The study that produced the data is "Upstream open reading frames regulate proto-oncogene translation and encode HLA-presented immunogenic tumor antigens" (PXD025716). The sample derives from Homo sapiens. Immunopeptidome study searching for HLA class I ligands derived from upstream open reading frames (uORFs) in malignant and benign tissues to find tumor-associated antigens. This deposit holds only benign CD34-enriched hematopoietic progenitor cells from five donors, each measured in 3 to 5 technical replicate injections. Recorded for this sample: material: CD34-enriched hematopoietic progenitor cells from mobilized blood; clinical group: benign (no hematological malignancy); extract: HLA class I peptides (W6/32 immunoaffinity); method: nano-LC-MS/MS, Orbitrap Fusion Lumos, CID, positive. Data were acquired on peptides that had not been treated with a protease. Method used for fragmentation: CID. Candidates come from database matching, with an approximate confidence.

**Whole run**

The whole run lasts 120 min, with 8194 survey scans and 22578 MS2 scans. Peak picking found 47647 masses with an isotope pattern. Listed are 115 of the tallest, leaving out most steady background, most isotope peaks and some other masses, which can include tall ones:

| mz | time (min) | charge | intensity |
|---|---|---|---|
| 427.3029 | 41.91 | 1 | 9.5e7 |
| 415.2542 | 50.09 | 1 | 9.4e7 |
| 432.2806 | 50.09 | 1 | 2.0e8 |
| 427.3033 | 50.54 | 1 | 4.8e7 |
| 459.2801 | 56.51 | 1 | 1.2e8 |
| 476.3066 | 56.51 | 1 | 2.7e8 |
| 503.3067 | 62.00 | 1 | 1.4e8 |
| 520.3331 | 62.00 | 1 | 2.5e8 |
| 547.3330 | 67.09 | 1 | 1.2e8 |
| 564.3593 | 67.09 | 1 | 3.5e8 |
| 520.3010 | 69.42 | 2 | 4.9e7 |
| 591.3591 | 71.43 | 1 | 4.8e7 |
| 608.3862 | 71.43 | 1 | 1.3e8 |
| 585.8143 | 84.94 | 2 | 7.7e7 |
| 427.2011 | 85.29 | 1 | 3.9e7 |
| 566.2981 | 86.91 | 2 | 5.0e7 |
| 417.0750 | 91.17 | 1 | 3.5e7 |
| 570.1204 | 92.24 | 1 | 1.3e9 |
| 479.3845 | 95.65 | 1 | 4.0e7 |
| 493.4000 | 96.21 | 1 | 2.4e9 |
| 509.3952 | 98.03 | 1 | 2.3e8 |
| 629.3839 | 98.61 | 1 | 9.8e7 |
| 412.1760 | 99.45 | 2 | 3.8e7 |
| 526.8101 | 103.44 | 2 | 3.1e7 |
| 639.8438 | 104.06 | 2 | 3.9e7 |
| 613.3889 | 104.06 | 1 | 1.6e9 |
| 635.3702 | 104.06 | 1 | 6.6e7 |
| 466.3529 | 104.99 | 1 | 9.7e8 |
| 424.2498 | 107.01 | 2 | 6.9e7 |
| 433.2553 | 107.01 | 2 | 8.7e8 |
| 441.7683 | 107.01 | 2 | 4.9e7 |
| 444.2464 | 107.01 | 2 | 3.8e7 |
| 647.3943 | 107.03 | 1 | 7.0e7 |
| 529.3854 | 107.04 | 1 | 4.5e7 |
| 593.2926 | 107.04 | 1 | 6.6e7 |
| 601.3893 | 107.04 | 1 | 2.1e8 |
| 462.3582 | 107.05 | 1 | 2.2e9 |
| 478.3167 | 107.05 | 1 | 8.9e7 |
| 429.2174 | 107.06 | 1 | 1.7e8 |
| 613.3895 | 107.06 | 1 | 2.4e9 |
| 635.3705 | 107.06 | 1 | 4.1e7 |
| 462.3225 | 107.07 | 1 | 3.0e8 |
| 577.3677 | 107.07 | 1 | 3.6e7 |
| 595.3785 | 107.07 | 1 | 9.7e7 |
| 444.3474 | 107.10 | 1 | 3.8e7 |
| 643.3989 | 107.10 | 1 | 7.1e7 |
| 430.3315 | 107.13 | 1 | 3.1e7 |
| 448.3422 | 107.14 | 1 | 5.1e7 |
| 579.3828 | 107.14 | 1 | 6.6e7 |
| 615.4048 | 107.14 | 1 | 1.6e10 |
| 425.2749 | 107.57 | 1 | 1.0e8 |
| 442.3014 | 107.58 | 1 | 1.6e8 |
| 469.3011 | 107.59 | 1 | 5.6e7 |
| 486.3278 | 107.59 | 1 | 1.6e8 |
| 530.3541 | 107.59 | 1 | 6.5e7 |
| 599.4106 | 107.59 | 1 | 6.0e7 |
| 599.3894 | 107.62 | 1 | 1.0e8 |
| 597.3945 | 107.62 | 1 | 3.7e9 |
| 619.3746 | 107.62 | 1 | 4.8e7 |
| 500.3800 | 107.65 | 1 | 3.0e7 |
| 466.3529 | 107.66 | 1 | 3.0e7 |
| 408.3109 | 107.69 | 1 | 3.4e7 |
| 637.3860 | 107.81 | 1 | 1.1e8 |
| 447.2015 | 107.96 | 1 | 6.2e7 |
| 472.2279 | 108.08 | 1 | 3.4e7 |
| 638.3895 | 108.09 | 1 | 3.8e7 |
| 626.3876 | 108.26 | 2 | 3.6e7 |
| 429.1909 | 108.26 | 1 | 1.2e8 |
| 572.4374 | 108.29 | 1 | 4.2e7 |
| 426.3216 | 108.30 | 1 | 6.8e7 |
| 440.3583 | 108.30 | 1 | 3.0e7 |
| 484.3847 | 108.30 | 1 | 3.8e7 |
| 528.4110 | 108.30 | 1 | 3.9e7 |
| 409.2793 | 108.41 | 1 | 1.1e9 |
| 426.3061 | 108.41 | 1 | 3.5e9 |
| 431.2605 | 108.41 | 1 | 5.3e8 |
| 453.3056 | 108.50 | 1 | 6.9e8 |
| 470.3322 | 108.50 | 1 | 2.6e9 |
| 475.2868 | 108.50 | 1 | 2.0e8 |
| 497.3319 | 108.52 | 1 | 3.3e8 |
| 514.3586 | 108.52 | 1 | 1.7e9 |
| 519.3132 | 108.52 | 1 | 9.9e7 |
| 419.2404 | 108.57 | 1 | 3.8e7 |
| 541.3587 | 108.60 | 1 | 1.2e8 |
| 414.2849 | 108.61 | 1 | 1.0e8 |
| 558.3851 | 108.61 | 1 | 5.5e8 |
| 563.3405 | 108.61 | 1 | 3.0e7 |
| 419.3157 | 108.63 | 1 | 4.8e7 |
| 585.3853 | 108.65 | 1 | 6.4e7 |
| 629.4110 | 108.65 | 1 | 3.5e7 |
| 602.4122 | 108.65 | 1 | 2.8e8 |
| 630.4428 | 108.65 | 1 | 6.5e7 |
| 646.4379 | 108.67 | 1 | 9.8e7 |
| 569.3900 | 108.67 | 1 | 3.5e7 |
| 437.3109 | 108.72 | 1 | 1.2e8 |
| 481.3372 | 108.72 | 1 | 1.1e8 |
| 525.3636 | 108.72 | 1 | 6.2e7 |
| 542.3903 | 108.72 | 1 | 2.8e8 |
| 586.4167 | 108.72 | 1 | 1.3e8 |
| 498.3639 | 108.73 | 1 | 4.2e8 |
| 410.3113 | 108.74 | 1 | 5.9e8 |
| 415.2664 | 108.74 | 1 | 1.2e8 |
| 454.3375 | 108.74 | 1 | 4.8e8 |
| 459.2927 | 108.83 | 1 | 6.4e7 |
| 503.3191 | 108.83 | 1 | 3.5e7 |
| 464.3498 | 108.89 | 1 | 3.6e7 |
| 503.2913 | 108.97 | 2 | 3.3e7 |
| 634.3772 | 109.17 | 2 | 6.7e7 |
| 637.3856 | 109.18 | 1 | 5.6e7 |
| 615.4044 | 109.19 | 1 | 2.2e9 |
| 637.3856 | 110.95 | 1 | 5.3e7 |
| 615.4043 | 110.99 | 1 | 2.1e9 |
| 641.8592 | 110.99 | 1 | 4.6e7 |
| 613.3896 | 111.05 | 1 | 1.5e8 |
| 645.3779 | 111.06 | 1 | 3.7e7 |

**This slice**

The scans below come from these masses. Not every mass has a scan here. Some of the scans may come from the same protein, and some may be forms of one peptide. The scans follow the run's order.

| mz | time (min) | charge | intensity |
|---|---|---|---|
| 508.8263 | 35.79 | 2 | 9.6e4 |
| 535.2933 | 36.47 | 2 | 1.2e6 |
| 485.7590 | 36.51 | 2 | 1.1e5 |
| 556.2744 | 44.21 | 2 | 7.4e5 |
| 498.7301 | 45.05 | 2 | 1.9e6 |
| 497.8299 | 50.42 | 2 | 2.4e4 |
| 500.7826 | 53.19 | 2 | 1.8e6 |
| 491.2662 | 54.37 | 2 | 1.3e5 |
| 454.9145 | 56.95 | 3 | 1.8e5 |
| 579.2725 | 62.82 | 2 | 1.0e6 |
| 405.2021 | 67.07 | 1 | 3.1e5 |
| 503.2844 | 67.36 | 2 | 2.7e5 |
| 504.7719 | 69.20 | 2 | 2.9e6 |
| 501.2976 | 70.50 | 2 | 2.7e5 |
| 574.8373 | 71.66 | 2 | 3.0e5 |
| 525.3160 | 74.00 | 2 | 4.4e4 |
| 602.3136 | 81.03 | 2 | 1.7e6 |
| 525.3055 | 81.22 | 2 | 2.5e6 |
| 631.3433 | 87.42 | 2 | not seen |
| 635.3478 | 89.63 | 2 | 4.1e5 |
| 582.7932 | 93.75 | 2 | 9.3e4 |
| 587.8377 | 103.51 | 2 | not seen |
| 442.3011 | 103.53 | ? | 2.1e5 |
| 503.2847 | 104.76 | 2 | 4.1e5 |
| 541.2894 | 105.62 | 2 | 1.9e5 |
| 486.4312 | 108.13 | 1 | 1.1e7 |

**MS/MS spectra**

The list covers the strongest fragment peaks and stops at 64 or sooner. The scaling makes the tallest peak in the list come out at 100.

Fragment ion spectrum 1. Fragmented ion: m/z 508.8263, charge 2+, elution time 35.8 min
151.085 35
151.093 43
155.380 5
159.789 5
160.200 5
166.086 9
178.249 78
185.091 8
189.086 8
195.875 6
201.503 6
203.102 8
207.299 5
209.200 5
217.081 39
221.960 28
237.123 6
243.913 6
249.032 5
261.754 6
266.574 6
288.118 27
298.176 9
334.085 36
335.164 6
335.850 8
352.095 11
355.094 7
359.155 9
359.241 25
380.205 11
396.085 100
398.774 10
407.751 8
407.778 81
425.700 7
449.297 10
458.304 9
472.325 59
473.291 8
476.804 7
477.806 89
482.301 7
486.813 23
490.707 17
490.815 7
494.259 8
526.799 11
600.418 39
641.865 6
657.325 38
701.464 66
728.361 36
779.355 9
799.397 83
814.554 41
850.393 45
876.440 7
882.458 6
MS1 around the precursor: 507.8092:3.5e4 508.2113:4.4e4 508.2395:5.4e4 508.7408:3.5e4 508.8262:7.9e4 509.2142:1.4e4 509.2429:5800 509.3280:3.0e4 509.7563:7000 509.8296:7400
Marked peaks:
185.091 b2-H2O
203.102 b2
298.176 b3-H2O
359.241 y3
398.774 y7-H2O 2+
407.778 y7 2+
449.297 y8-H2O 2+
458.304 y8 2+
472.325 y4
600.418 y5
701.464 y6
814.554 y7
Plausible peptides:
* TTLTKIALR (99%)
From: Coatomer subunit beta (COPB1, P53618)
Probable co-eluting peptide: SEAAYKEAF (2+, m/z 508.24): y1 166.086, b2 217.081, y2 237.123, b3 288.118, b4 359.155, y4 494.259, y5 657.325, y6 728.361, b7 779.355, y7 799.397, b8 850.393

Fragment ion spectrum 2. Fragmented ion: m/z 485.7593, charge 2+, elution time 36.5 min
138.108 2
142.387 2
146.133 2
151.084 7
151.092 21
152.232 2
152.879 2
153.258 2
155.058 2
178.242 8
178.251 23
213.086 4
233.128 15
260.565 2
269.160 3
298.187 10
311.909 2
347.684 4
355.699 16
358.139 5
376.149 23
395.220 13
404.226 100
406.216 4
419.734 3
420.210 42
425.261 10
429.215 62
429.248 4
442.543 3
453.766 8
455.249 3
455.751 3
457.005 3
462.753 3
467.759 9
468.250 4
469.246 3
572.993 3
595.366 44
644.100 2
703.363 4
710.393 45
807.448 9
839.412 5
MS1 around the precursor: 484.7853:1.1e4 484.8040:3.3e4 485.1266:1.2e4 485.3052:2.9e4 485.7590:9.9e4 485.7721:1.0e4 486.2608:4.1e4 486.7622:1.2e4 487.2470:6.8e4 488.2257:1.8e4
Marked peaks:
213.086 internal PD
233.128 a2
269.160 y2
298.187 y5 2+
355.699 y6 2+
358.139 b3-H2O
376.149 b3
395.220 y7-H2O 2+
404.226 y7 2+
420.210 b7 2+
425.261 y3
595.366 y5
710.393 y6
807.448 y7
839.412 b7
Plausible peptides:
* YPDGIRHI (99%)
From: Splicing factor 3B subunit 3 (SF3B3, Q15393)

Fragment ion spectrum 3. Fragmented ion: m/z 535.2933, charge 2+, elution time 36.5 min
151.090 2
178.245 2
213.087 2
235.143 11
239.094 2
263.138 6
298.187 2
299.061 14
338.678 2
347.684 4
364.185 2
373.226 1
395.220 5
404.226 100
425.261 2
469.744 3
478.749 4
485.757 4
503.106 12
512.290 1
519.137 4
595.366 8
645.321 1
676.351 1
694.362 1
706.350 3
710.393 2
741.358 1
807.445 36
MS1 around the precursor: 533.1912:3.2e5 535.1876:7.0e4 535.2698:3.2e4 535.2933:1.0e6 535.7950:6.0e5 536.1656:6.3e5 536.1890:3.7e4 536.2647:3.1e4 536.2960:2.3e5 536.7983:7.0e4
Against scan 2, this peptide measures about 99.07 Da heavier. Shared peaks include scan 2's y3, y5, y5 2+, y6, y7 and y7 2+. Shifted by that mass, divided by the ion's charge: scan 2's b7 2+ to 469.744 (b8 2+ here).
Marked peaks:
213.087 internal PD
235.143 a2
263.138 b2
298.187 y5 2+
395.220 y7-H2O 2+
404.226 y7 2+
425.261 y3
469.744 b8 2+
485.757 y8 2+
595.366 y5
645.321 b6
676.351 internal PDGIRH
710.393 y6
807.445 y7
Plausible peptides:
* VYPDGIRHI (99%)
From: Splicing factor 3B subunit 3 (SF3B3, Q15393)

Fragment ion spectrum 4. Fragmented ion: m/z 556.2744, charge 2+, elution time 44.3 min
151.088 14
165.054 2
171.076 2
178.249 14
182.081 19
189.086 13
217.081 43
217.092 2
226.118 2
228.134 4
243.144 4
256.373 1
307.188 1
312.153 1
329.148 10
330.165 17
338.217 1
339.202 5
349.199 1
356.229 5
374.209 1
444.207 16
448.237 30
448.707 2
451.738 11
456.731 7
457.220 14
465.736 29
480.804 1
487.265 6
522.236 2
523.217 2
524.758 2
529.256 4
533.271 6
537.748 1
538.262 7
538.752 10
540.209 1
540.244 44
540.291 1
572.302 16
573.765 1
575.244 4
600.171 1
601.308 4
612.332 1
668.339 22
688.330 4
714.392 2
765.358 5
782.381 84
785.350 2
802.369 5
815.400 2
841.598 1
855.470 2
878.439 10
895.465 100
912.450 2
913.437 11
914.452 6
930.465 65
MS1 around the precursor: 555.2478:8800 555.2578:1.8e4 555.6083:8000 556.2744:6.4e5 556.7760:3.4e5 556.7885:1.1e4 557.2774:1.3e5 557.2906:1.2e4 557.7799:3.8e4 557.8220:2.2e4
Marked peaks:
182.081 y1
189.086 a2
217.081 b2
228.134 internal IN
243.144 internal NK
312.153 b3-H2O
329.148 y2
330.165 b3
356.229 internal INK
444.207 b4
448.237 y7 2+
456.731 b8-H2O 2+
457.220 b8-NH3 2+
465.736 b8 2+
487.265 internal KPNF
522.236 y4-H2O
523.217 y4-NH3
540.244 y4
572.302 b5
668.339 y5
765.358 y6-NH3
782.381 y6
878.439 y7-NH3
895.465 y7
912.450 b8-H2O
913.437 b8-NH3
930.465 b8
Plausible peptides:
* SEINKPNFY (99%)
From: Deoxynucleotidyltransferase terminal-interacting protein 2 (DNTTIP2, Q5QJE6)

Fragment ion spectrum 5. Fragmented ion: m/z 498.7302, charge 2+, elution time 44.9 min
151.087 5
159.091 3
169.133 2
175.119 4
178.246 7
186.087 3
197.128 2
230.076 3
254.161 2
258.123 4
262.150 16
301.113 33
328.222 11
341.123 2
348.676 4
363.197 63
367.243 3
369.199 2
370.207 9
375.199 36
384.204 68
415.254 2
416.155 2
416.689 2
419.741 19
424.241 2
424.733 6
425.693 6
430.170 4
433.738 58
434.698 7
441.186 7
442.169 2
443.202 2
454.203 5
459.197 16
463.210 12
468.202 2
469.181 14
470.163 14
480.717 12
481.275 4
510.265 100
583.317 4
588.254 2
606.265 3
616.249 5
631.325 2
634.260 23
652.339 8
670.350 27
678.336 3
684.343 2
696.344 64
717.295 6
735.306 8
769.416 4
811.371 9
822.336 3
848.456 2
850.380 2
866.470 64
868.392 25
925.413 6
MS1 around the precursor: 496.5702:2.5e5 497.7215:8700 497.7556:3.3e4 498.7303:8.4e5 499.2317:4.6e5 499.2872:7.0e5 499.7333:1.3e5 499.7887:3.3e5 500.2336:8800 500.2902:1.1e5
Marked peaks:
159.091 imm. W
175.119 y1
186.087 b3
230.076 internal GGD
262.150 y2
301.113 b4
348.676 y5 2+
363.197 y3
416.155 internal GGDW
425.693 y7-H2O 2+
434.698 y7 2+
454.203 y8-H2O 2+
463.210 y8 2+
469.181 b5-H2O
510.265 y4
606.265 a6
616.249 b6-H2O
634.260 b6
678.336 y5-H2O
696.344 y5
717.295 b7-H2O
735.306 b7
811.371 y6
822.336 b8
850.380 y7-H2O
868.392 y7
925.413 y8
Plausible peptides:
* AGGDWFTSR (99%)
From: Serine/threonine-protein phosphatase 2A 65 kDa regulatory subunit A alpha isoform (PPP2R1A, P30153)
Probable co-eluting peptide: RPITDSPVL (2+, m/z 499.29): b2 254.161, y3 328.222, b3 367.243, y4 415.254, b5 583.317, y6 631.325, b6 670.350, b8 866.470

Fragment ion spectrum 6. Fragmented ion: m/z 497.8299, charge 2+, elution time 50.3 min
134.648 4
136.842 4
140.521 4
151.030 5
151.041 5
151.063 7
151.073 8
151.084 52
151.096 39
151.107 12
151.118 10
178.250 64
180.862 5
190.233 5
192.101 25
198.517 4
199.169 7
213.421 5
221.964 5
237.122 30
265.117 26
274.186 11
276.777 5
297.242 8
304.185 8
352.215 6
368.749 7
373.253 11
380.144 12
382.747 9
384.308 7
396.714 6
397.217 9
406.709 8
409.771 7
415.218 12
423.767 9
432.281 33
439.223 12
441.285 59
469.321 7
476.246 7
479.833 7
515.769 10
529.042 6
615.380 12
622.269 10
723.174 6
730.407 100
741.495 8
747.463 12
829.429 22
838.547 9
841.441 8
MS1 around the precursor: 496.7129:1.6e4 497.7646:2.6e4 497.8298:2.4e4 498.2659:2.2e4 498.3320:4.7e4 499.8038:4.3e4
Marked peaks:
274.186 y2
373.253 y3
469.321 y8 2+
741.495 y6
Plausible peptides:
* GPVVRLVVR (90%)
From: Disks large homolog 3 (DLG3, Q92796)

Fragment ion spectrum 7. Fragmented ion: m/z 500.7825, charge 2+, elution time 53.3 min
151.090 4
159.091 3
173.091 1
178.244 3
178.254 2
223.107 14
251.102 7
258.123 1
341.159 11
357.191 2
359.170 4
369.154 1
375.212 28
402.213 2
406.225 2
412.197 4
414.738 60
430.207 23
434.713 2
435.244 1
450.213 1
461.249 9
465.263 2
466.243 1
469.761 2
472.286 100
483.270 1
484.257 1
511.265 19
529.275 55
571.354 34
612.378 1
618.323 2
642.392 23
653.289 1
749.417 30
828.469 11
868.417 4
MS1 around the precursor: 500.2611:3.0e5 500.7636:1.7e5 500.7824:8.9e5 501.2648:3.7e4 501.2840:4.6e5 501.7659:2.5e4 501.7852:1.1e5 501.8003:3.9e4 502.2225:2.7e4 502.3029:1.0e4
Marked peaks:
159.091 imm. W
173.091 b2
258.123 internal WA
341.159 b3-H2O
357.191 internal WAV
359.170 b3
402.213 a4
406.225 y7-NH3 2+
412.197 b4-H2O
414.738 y7 2+
430.207 b4
465.263 y8 2+
472.286 y4
511.265 b5-H2O
529.275 b5
571.354 y5
642.392 y6
828.469 y7
Plausible peptides:
* ATWAVPTVR (99%)
From: Integrator complex assembly factor BRAT1 (BRAT1, Q6PJG6)

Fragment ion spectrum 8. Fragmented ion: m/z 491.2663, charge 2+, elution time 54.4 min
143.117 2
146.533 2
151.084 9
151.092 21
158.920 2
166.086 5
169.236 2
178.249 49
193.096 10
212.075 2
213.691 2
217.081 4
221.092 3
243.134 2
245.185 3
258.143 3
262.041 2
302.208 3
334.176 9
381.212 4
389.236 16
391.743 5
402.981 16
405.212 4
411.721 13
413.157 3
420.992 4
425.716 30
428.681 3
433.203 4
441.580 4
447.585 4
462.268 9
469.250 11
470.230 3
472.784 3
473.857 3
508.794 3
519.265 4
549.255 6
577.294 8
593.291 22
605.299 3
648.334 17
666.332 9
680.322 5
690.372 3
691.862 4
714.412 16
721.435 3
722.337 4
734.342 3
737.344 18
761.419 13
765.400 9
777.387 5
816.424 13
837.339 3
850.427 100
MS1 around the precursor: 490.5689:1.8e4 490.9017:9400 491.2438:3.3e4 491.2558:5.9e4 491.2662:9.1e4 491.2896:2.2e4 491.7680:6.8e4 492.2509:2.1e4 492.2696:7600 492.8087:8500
Marked peaks:
245.185 y2
258.143 internal SGL
302.208 y3
389.236 y4
425.716 b8 2+
593.291 b5
680.322 b6
737.344 b7
850.427 b8
Plausible peptides:
* KYSDVSGLL (99%)
From: INO80 complex subunit C (INO80C, Q6PI98)
Probable co-eluting peptide: GYLADPAKF (2+, m/z 491.26): y1 166.086, b2 221.092, b3 334.176, b4 405.212, y4 462.268, y5 577.294, y6 648.334, y7 761.419, b8 816.424

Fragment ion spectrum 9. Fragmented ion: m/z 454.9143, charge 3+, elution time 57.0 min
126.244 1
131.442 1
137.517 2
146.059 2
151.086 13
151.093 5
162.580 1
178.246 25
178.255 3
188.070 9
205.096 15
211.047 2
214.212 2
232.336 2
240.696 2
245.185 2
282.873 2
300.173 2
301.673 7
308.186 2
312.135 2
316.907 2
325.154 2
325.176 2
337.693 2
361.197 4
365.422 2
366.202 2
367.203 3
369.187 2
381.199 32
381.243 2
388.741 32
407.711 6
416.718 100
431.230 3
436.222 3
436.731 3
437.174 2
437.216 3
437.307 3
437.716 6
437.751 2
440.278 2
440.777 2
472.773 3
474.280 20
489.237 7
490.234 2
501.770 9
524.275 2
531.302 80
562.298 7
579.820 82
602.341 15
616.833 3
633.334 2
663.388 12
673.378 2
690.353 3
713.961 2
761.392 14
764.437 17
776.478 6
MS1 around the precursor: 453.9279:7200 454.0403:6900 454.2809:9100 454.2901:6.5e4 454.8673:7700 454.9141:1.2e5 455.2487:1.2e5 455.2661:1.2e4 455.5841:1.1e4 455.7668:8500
Marked peaks:
205.096 y1
301.673 y5 2+
361.197 y2
381.199 b7 2+
407.711 b8-H2O 2+
416.718 b8 2+
436.222 b9-H2O 2+
474.280 y3
501.770 b10 2+
531.302 y4
562.298 b4
579.820 b11 2+
602.341 y5
633.334 b5
673.378 y6
690.353 b6
761.392 b7
Plausible peptides:
* RYLEAGAAGLRW (99%)
From: Hsp70-binding protein 1 (HSPBP1, Q9NZL4)

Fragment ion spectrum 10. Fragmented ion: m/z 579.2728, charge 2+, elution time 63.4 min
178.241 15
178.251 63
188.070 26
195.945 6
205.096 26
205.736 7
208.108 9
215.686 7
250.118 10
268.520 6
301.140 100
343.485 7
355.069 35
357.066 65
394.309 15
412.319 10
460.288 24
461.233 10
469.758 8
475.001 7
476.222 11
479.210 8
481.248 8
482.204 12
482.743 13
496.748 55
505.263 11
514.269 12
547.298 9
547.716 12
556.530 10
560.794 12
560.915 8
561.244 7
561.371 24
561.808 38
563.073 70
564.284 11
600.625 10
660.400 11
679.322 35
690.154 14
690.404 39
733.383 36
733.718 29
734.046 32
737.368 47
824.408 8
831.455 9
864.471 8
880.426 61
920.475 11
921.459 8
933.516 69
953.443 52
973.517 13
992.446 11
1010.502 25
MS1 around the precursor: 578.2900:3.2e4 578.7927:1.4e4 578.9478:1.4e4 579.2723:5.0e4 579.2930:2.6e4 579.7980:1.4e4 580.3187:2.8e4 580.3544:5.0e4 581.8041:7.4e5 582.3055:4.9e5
Marked peaks:
205.096 y1
250.118 a2
737.368 b6
824.408 b7
880.426 y7
953.443 b8
Plausible peptides:
* NYGRVFSEW (99%)
From: Sorting nexin-4 (SNX4, O95219)

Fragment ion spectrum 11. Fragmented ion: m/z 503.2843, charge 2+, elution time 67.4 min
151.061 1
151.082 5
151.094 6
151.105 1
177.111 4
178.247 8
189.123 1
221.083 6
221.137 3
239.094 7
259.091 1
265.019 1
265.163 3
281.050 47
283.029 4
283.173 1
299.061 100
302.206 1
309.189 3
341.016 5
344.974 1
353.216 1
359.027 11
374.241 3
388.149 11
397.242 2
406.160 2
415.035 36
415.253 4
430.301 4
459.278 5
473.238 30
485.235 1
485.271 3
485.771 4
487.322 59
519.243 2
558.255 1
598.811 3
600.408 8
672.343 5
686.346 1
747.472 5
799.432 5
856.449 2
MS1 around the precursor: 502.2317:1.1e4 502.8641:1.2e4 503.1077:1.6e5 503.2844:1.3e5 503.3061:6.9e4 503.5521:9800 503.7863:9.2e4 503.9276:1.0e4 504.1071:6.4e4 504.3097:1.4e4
Marked peaks:
189.123 y2
259.091 b2
302.206 y3
374.241 y7 2+
388.149 b3-H2O
406.160 b3
430.301 y4
487.322 y5
519.243 b4
558.255 b5-H2O
600.408 y6
686.346 b6-H2O
747.472 y7
799.432 b7-H2O
856.449 b8-H2O
Plausible peptides:
* EEFIGKIGI (99%)
From: PR domain zinc finger protein 15 (PRDM15, P57071)

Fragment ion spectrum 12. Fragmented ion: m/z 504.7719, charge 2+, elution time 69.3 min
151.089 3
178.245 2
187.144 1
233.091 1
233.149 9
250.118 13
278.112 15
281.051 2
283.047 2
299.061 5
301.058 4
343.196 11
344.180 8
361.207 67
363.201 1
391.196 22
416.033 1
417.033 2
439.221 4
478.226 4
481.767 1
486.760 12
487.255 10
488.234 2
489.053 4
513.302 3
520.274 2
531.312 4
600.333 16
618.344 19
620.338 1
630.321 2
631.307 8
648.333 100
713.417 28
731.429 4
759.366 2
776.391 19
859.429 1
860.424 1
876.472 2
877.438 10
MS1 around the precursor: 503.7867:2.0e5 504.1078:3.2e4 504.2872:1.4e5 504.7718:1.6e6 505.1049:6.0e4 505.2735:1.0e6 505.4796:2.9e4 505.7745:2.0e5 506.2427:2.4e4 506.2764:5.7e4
Marked peaks:
233.149 y2
250.118 a2
278.112 b2
343.196 y3-H2O
344.180 y3-NH3
361.207 y3
363.201 a3
391.196 b3
478.226 b4
513.302 y5-H2O
531.312 y5
600.333 y6-H2O
618.344 y6
620.338 a6
630.321 b6-H2O
631.307 b6-NH3
648.333 b6
713.417 y7-H2O
731.429 y7
759.366 b7-NH3
776.391 b7
859.429 b8-H2O
876.472 y8-H2O
877.438 b8
Plausible peptides:
* NYISGIQTI (99%)
From: Splicing factor 3B subunit 3 (SF3B3, Q15393)

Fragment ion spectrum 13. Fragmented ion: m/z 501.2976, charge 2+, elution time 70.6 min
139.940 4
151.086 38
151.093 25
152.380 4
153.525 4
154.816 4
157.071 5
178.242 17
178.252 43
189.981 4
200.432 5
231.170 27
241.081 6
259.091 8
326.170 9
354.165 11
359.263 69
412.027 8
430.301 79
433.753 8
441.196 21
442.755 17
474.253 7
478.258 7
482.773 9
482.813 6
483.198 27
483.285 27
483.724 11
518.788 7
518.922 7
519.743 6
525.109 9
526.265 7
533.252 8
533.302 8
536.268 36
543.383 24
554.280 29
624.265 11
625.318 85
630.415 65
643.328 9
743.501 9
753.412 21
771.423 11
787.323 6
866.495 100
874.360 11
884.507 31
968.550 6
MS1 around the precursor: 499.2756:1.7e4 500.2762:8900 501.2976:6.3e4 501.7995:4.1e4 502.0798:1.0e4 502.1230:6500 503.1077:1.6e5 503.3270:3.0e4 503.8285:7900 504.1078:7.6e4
Marked peaks:
231.170 y2
241.081 b2-H2O
259.091 b2
354.165 b3-H2O
359.263 y3
430.301 y4
433.753 b8-H2O 2+
441.196 b4-H2O
442.755 b8 2+
543.383 y5
554.280 b5-H2O
625.318 b6-H2O
630.415 y6
643.328 b6
743.501 y7
753.412 b7-H2O
771.423 b7
866.495 b8-H2O
884.507 b8
Plausible peptides:
* EEISLAKLV (99%)
From: Death-inducer obliterator 1 (DIDO1, Q9BTC0)

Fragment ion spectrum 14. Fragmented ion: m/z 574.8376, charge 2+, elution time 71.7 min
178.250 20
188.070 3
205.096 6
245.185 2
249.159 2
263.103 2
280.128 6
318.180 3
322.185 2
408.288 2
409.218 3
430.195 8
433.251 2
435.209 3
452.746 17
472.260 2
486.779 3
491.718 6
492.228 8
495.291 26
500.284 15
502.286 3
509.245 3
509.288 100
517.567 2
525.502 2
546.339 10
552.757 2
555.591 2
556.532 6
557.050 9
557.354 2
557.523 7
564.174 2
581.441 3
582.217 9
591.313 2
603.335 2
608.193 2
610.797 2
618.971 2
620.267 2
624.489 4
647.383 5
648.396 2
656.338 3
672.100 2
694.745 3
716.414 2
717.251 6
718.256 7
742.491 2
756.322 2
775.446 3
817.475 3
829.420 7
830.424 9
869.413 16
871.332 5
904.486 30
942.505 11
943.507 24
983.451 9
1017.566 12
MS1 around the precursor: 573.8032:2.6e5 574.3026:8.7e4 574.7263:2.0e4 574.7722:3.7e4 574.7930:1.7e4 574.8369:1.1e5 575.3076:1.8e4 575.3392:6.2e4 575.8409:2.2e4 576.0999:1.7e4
Marked peaks:
245.185 y2
433.251 b3
452.746 b7 2+
500.284 b8-H2O 2+
502.286 y4
509.288 b8 2+
546.339 b4
603.335 y5
647.383 b5
716.414 y6
775.446 b6
904.486 b7
1017.566 b8
Plausible peptides:
* RYLLTQELL (99%)
From: Piezo-type mechanosensitive ion channel component 1 (PIEZO1, Q92508)

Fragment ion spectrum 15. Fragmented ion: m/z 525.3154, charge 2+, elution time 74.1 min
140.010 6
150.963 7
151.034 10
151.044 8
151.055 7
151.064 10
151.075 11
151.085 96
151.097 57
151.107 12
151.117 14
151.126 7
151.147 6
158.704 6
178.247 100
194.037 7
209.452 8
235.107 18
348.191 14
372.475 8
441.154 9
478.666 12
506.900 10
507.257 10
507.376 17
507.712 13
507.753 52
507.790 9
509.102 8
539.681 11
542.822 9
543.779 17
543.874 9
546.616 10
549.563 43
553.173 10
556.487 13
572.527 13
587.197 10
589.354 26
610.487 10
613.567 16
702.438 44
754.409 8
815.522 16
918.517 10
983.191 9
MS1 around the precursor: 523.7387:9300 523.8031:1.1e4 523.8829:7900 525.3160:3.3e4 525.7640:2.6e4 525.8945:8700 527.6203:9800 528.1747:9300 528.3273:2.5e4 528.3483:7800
Marked peaks: no ion series assigned
Plausible peptides: no confident match

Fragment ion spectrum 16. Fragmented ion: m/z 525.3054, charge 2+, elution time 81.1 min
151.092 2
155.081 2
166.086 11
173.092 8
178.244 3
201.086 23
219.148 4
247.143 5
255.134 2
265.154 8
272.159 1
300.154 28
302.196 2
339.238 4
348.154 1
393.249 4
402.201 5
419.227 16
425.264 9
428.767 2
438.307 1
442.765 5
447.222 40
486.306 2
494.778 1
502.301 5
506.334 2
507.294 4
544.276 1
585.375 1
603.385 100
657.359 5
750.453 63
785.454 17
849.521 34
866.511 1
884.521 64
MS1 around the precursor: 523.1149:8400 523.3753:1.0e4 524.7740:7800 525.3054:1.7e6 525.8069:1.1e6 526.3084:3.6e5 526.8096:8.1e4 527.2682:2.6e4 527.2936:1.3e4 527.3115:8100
Marked peaks:
166.086 y1
173.092 a2
201.086 b2
247.143 y2-H2O
265.154 y2
272.159 a3
300.154 b3
302.196 y5 2+
339.238 internal PLK
393.249 y3
419.227 a4
425.264 y7 2+
438.307 internal PLKV
442.765 b8 2+
447.222 b4
486.306 internal FPLK
506.334 y4
544.276 b5
603.385 y5
657.359 b6
750.453 y6
785.454 b7
849.521 y7
866.511 b8-H2O
884.521 b8
Plausible peptides:
* AEVFPLKVF (99%)
From: Transmembrane protein 35B (TMEM35B, Q8NCS4)

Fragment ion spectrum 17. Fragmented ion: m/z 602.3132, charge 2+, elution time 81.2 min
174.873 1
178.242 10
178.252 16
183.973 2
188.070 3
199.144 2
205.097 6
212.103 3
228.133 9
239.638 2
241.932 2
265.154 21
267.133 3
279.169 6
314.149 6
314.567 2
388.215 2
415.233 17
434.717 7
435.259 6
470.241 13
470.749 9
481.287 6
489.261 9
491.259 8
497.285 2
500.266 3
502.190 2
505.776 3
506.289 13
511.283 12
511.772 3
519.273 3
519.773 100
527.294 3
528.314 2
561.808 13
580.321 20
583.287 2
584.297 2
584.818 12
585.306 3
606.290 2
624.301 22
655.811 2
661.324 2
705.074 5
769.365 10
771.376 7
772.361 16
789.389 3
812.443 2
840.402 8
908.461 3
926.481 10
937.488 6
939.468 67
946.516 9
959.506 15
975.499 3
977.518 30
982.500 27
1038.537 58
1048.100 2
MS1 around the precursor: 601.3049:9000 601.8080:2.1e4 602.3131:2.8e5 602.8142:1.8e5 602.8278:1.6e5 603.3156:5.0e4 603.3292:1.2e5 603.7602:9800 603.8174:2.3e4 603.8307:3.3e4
Marked peaks:
199.144 internal VV
265.154 y2
435.259 y4
470.241 b7 2+
519.773 b8 2+
583.287 b4
769.365 b5
840.402 b6
939.468 b7
1038.537 b8
Plausible peptides:
* KYQYWAVVF (99%)
From: Phosphatidylinositol N-acetylglucosaminyltransferase subunit C (PIGC, Q92535)

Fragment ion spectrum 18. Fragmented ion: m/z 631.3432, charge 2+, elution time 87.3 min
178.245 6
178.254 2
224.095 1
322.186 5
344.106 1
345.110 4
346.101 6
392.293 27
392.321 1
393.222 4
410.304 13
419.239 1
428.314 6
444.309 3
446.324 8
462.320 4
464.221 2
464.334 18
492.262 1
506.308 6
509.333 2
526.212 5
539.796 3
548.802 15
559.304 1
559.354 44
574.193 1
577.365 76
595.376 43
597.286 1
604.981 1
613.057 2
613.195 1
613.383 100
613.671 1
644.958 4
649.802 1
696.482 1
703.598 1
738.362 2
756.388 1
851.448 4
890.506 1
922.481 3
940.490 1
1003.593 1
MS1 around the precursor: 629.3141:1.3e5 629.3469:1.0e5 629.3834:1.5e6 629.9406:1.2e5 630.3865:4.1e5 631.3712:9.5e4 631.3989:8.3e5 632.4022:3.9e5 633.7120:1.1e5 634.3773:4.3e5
Marked peaks:
322.186 y2
393.222 y3
506.308 y4
526.212 b5-H2O
539.796 b10-H2O 2+
548.802 b10 2+
738.362 b7-H2O
851.448 b8-H2O
890.506 y8
922.481 b9-H2O
940.490 b9
1003.593 y9
Plausible peptides:
* EEIGDVLLARF (90%)
From: Rho guanine nucleotide exchange factor 1 (ARHGEF1, Q92888)

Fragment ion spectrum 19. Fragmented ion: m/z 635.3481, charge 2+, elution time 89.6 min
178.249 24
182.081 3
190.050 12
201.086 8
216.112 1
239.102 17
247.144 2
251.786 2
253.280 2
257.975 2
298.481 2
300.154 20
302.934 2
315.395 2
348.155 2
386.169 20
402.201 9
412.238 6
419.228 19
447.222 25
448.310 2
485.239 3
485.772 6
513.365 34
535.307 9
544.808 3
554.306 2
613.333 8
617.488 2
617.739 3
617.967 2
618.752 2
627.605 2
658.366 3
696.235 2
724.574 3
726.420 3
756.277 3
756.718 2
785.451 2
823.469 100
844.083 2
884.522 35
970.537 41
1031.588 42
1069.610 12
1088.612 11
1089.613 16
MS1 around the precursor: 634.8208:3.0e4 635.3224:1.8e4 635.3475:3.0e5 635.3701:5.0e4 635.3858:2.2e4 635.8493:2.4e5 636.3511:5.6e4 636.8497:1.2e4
Compared with scan 16, this peptide measures about 220.09 Da heavier. The peaks in common include that scan's b2, b3, b4, b7 and b8. Moved by the same mass: scan 16's y1 to 386.169 (y3 here), y2 to 485.239 (y4 here), y3 to 613.333 (y5 here), y4 to 726.420 (y6 here), y5 to 823.469 (y7 here).
Marked peaks:
182.081 y1
201.086 b2
239.102 y2
247.144 internal VF
300.154 b3
386.169 y3
412.238 y7 2+
419.228 a4
447.222 b4
485.239 y4
485.772 y8 2+
535.307 y9 2+
544.808 b10 2+
613.333 y5
726.420 y6
785.451 b7
823.469 y7
884.522 b8
970.537 y8
1031.588 b9
1069.610 y9
1088.612 b10
Plausible peptides:
* AEVFPLKVFGY (99%)
From: Transmembrane protein 35B (TMEM35B, Q8NCS4)

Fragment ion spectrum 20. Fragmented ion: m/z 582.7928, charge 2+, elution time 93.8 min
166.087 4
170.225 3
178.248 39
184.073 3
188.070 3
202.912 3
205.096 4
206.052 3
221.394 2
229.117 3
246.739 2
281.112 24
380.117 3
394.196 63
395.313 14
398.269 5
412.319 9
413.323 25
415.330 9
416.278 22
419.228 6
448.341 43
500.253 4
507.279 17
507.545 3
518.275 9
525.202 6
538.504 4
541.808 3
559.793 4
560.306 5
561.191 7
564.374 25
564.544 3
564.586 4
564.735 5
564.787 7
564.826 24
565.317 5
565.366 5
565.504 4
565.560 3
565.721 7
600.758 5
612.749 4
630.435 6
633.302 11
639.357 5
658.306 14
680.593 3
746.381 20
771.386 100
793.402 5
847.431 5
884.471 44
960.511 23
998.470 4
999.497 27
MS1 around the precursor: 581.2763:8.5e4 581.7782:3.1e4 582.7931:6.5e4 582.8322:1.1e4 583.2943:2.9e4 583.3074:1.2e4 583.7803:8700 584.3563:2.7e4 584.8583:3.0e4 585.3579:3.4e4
Marked peaks:
166.087 y1
229.117 internal LD
281.112 y2
394.196 y3
507.279 y4
560.306 y5-H2O
658.306 b6
771.386 b7
793.402 y7
884.471 b8
999.497 b9
Plausible peptides:
* EEISQAILDF (90%)
* ELSQEALLDF (10%)
From: Pirin (PIR, O00625)

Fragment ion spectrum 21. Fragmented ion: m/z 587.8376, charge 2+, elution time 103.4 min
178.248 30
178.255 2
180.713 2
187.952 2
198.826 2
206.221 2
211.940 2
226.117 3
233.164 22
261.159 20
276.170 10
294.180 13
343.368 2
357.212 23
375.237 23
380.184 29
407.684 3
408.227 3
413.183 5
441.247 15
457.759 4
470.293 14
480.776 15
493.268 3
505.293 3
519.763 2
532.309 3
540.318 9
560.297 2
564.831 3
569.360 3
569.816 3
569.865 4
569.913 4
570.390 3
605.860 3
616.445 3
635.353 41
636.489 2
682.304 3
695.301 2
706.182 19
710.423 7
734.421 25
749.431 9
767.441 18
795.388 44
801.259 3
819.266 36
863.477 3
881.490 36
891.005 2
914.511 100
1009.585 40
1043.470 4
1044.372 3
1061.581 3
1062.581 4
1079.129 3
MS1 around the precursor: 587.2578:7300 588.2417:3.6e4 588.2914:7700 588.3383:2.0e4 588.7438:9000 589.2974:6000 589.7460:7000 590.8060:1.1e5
Marked peaks:
233.164 a2
261.159 b2
276.170 y2-H2O
294.180 y2
375.237 internal VFK
408.227 b3
441.247 y3
457.759 y8 2+
505.293 b9 2+
540.318 y4
635.353 b6
710.423 y6
734.421 b7
767.441 y7
863.477 b8-H2O
881.490 b8
914.511 y8
1009.585 b9
1061.581 y9
1062.581 y9 13C
Plausible peptides:
* IFFGGLVFKF (99%)
From: Transmembrane protein 50A (TMEM50A, O95807)

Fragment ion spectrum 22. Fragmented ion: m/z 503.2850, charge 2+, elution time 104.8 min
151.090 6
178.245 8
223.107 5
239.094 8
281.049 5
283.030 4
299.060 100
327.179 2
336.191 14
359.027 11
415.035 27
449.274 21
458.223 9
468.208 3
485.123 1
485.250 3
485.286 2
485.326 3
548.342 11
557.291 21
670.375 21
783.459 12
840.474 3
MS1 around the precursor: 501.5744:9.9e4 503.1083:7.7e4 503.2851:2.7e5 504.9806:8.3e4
Marked peaks:
223.107 y2
336.191 y3
449.274 y4
458.223 b4
548.342 y5
557.291 b5
670.375 b6
783.459 b7
840.474 b8
Plausible peptides:
* SELQVLLGF (99%)
From: E3 SUMO-protein ligase PIAS2 (PIAS2, O75928) (or a close relative)

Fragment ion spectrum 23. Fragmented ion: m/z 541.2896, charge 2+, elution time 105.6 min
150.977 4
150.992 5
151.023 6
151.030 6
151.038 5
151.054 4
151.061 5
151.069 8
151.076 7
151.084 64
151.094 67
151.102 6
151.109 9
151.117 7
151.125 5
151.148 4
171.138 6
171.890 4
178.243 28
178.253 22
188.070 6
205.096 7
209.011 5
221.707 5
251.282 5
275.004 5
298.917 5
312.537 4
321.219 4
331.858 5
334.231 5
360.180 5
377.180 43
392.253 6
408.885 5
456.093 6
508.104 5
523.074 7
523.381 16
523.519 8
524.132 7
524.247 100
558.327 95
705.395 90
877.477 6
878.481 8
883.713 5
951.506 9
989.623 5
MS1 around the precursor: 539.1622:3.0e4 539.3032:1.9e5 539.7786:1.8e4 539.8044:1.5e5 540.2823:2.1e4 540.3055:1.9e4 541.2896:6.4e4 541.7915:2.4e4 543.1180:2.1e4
Marked peaks:
205.096 y1
377.180 y3
524.247 y4
558.327 b5
705.395 b6
877.477 b8
Plausible peptides:
* AYPIIFTAW (90%)
From: Armadillo repeat-containing protein 6 (ARMC6, Q6NXE6)

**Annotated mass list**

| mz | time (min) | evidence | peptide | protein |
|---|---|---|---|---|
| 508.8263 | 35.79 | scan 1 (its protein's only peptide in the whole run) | TTLTKIALR | COPB1 (rests on one peptide) |
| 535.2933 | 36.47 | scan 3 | VYPDGIRHI | SF3B3 |
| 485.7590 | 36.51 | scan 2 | YPDGIRHI | SF3B3 |
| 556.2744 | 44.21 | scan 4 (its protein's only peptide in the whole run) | SEINKPNFY | DNTTIP2 (rests on one peptide) |
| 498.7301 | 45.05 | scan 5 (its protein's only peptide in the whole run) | AGGDWFTSR | PPP2R1A (rests on one peptide) |
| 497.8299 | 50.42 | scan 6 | GPVVRLVVR | DLG3 |
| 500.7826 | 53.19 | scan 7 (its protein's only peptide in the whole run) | ATWAVPTVR | BRAT1 (rests on one peptide) |
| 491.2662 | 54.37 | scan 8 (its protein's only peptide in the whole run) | KYSDVSGLL | INO80C (rests on one peptide) |
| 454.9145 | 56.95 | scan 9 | RYLEAGAAGLRW | HSPBP1 |
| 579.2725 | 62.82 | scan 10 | NYGRVFSEW | SNX4 |
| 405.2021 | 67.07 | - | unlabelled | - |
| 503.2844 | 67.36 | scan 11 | EEFIGKIGI | PRDM15 |
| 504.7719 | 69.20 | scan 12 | NYISGIQTI | SF3B3 |
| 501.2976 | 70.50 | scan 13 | EEISLAKLV | DIDO1 |
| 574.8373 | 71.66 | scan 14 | RYLLTQELL | PIEZO1 |
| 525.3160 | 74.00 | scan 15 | unlabelled | - |
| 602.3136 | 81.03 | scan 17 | KYQYWAVVF | PIGC |
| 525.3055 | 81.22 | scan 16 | AEVFPLKVF | TMEM35B |
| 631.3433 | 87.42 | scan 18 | EEIGDVLLARF | ARHGEF1 |
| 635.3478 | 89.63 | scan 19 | AEVFPLKVFGY | TMEM35B |
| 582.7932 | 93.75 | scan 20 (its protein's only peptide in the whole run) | EEISQAILDF | PIR (rests on one peptide) |
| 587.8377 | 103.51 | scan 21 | IFFGGLVFKF | TMEM50A |
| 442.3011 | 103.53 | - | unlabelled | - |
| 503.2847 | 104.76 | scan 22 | SELQVLLGF | PIAS2 (or a close relative) |
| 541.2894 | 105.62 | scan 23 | AYPIIFTAW | ARMC6 |
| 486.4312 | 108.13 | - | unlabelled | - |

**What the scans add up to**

- Scans 2, 3 and 12: 3 peptides of Splicing factor 3B subunit 3 (SF3B3, Q15393). These scans cover residues 519-527 and 988-996 of its 1217 residues.
- Scans 16 and 19: 2 peptides of Transmembrane protein 35B (TMEM35B, Q8NCS4). These scans cover residues 44-54 of its 154 residues.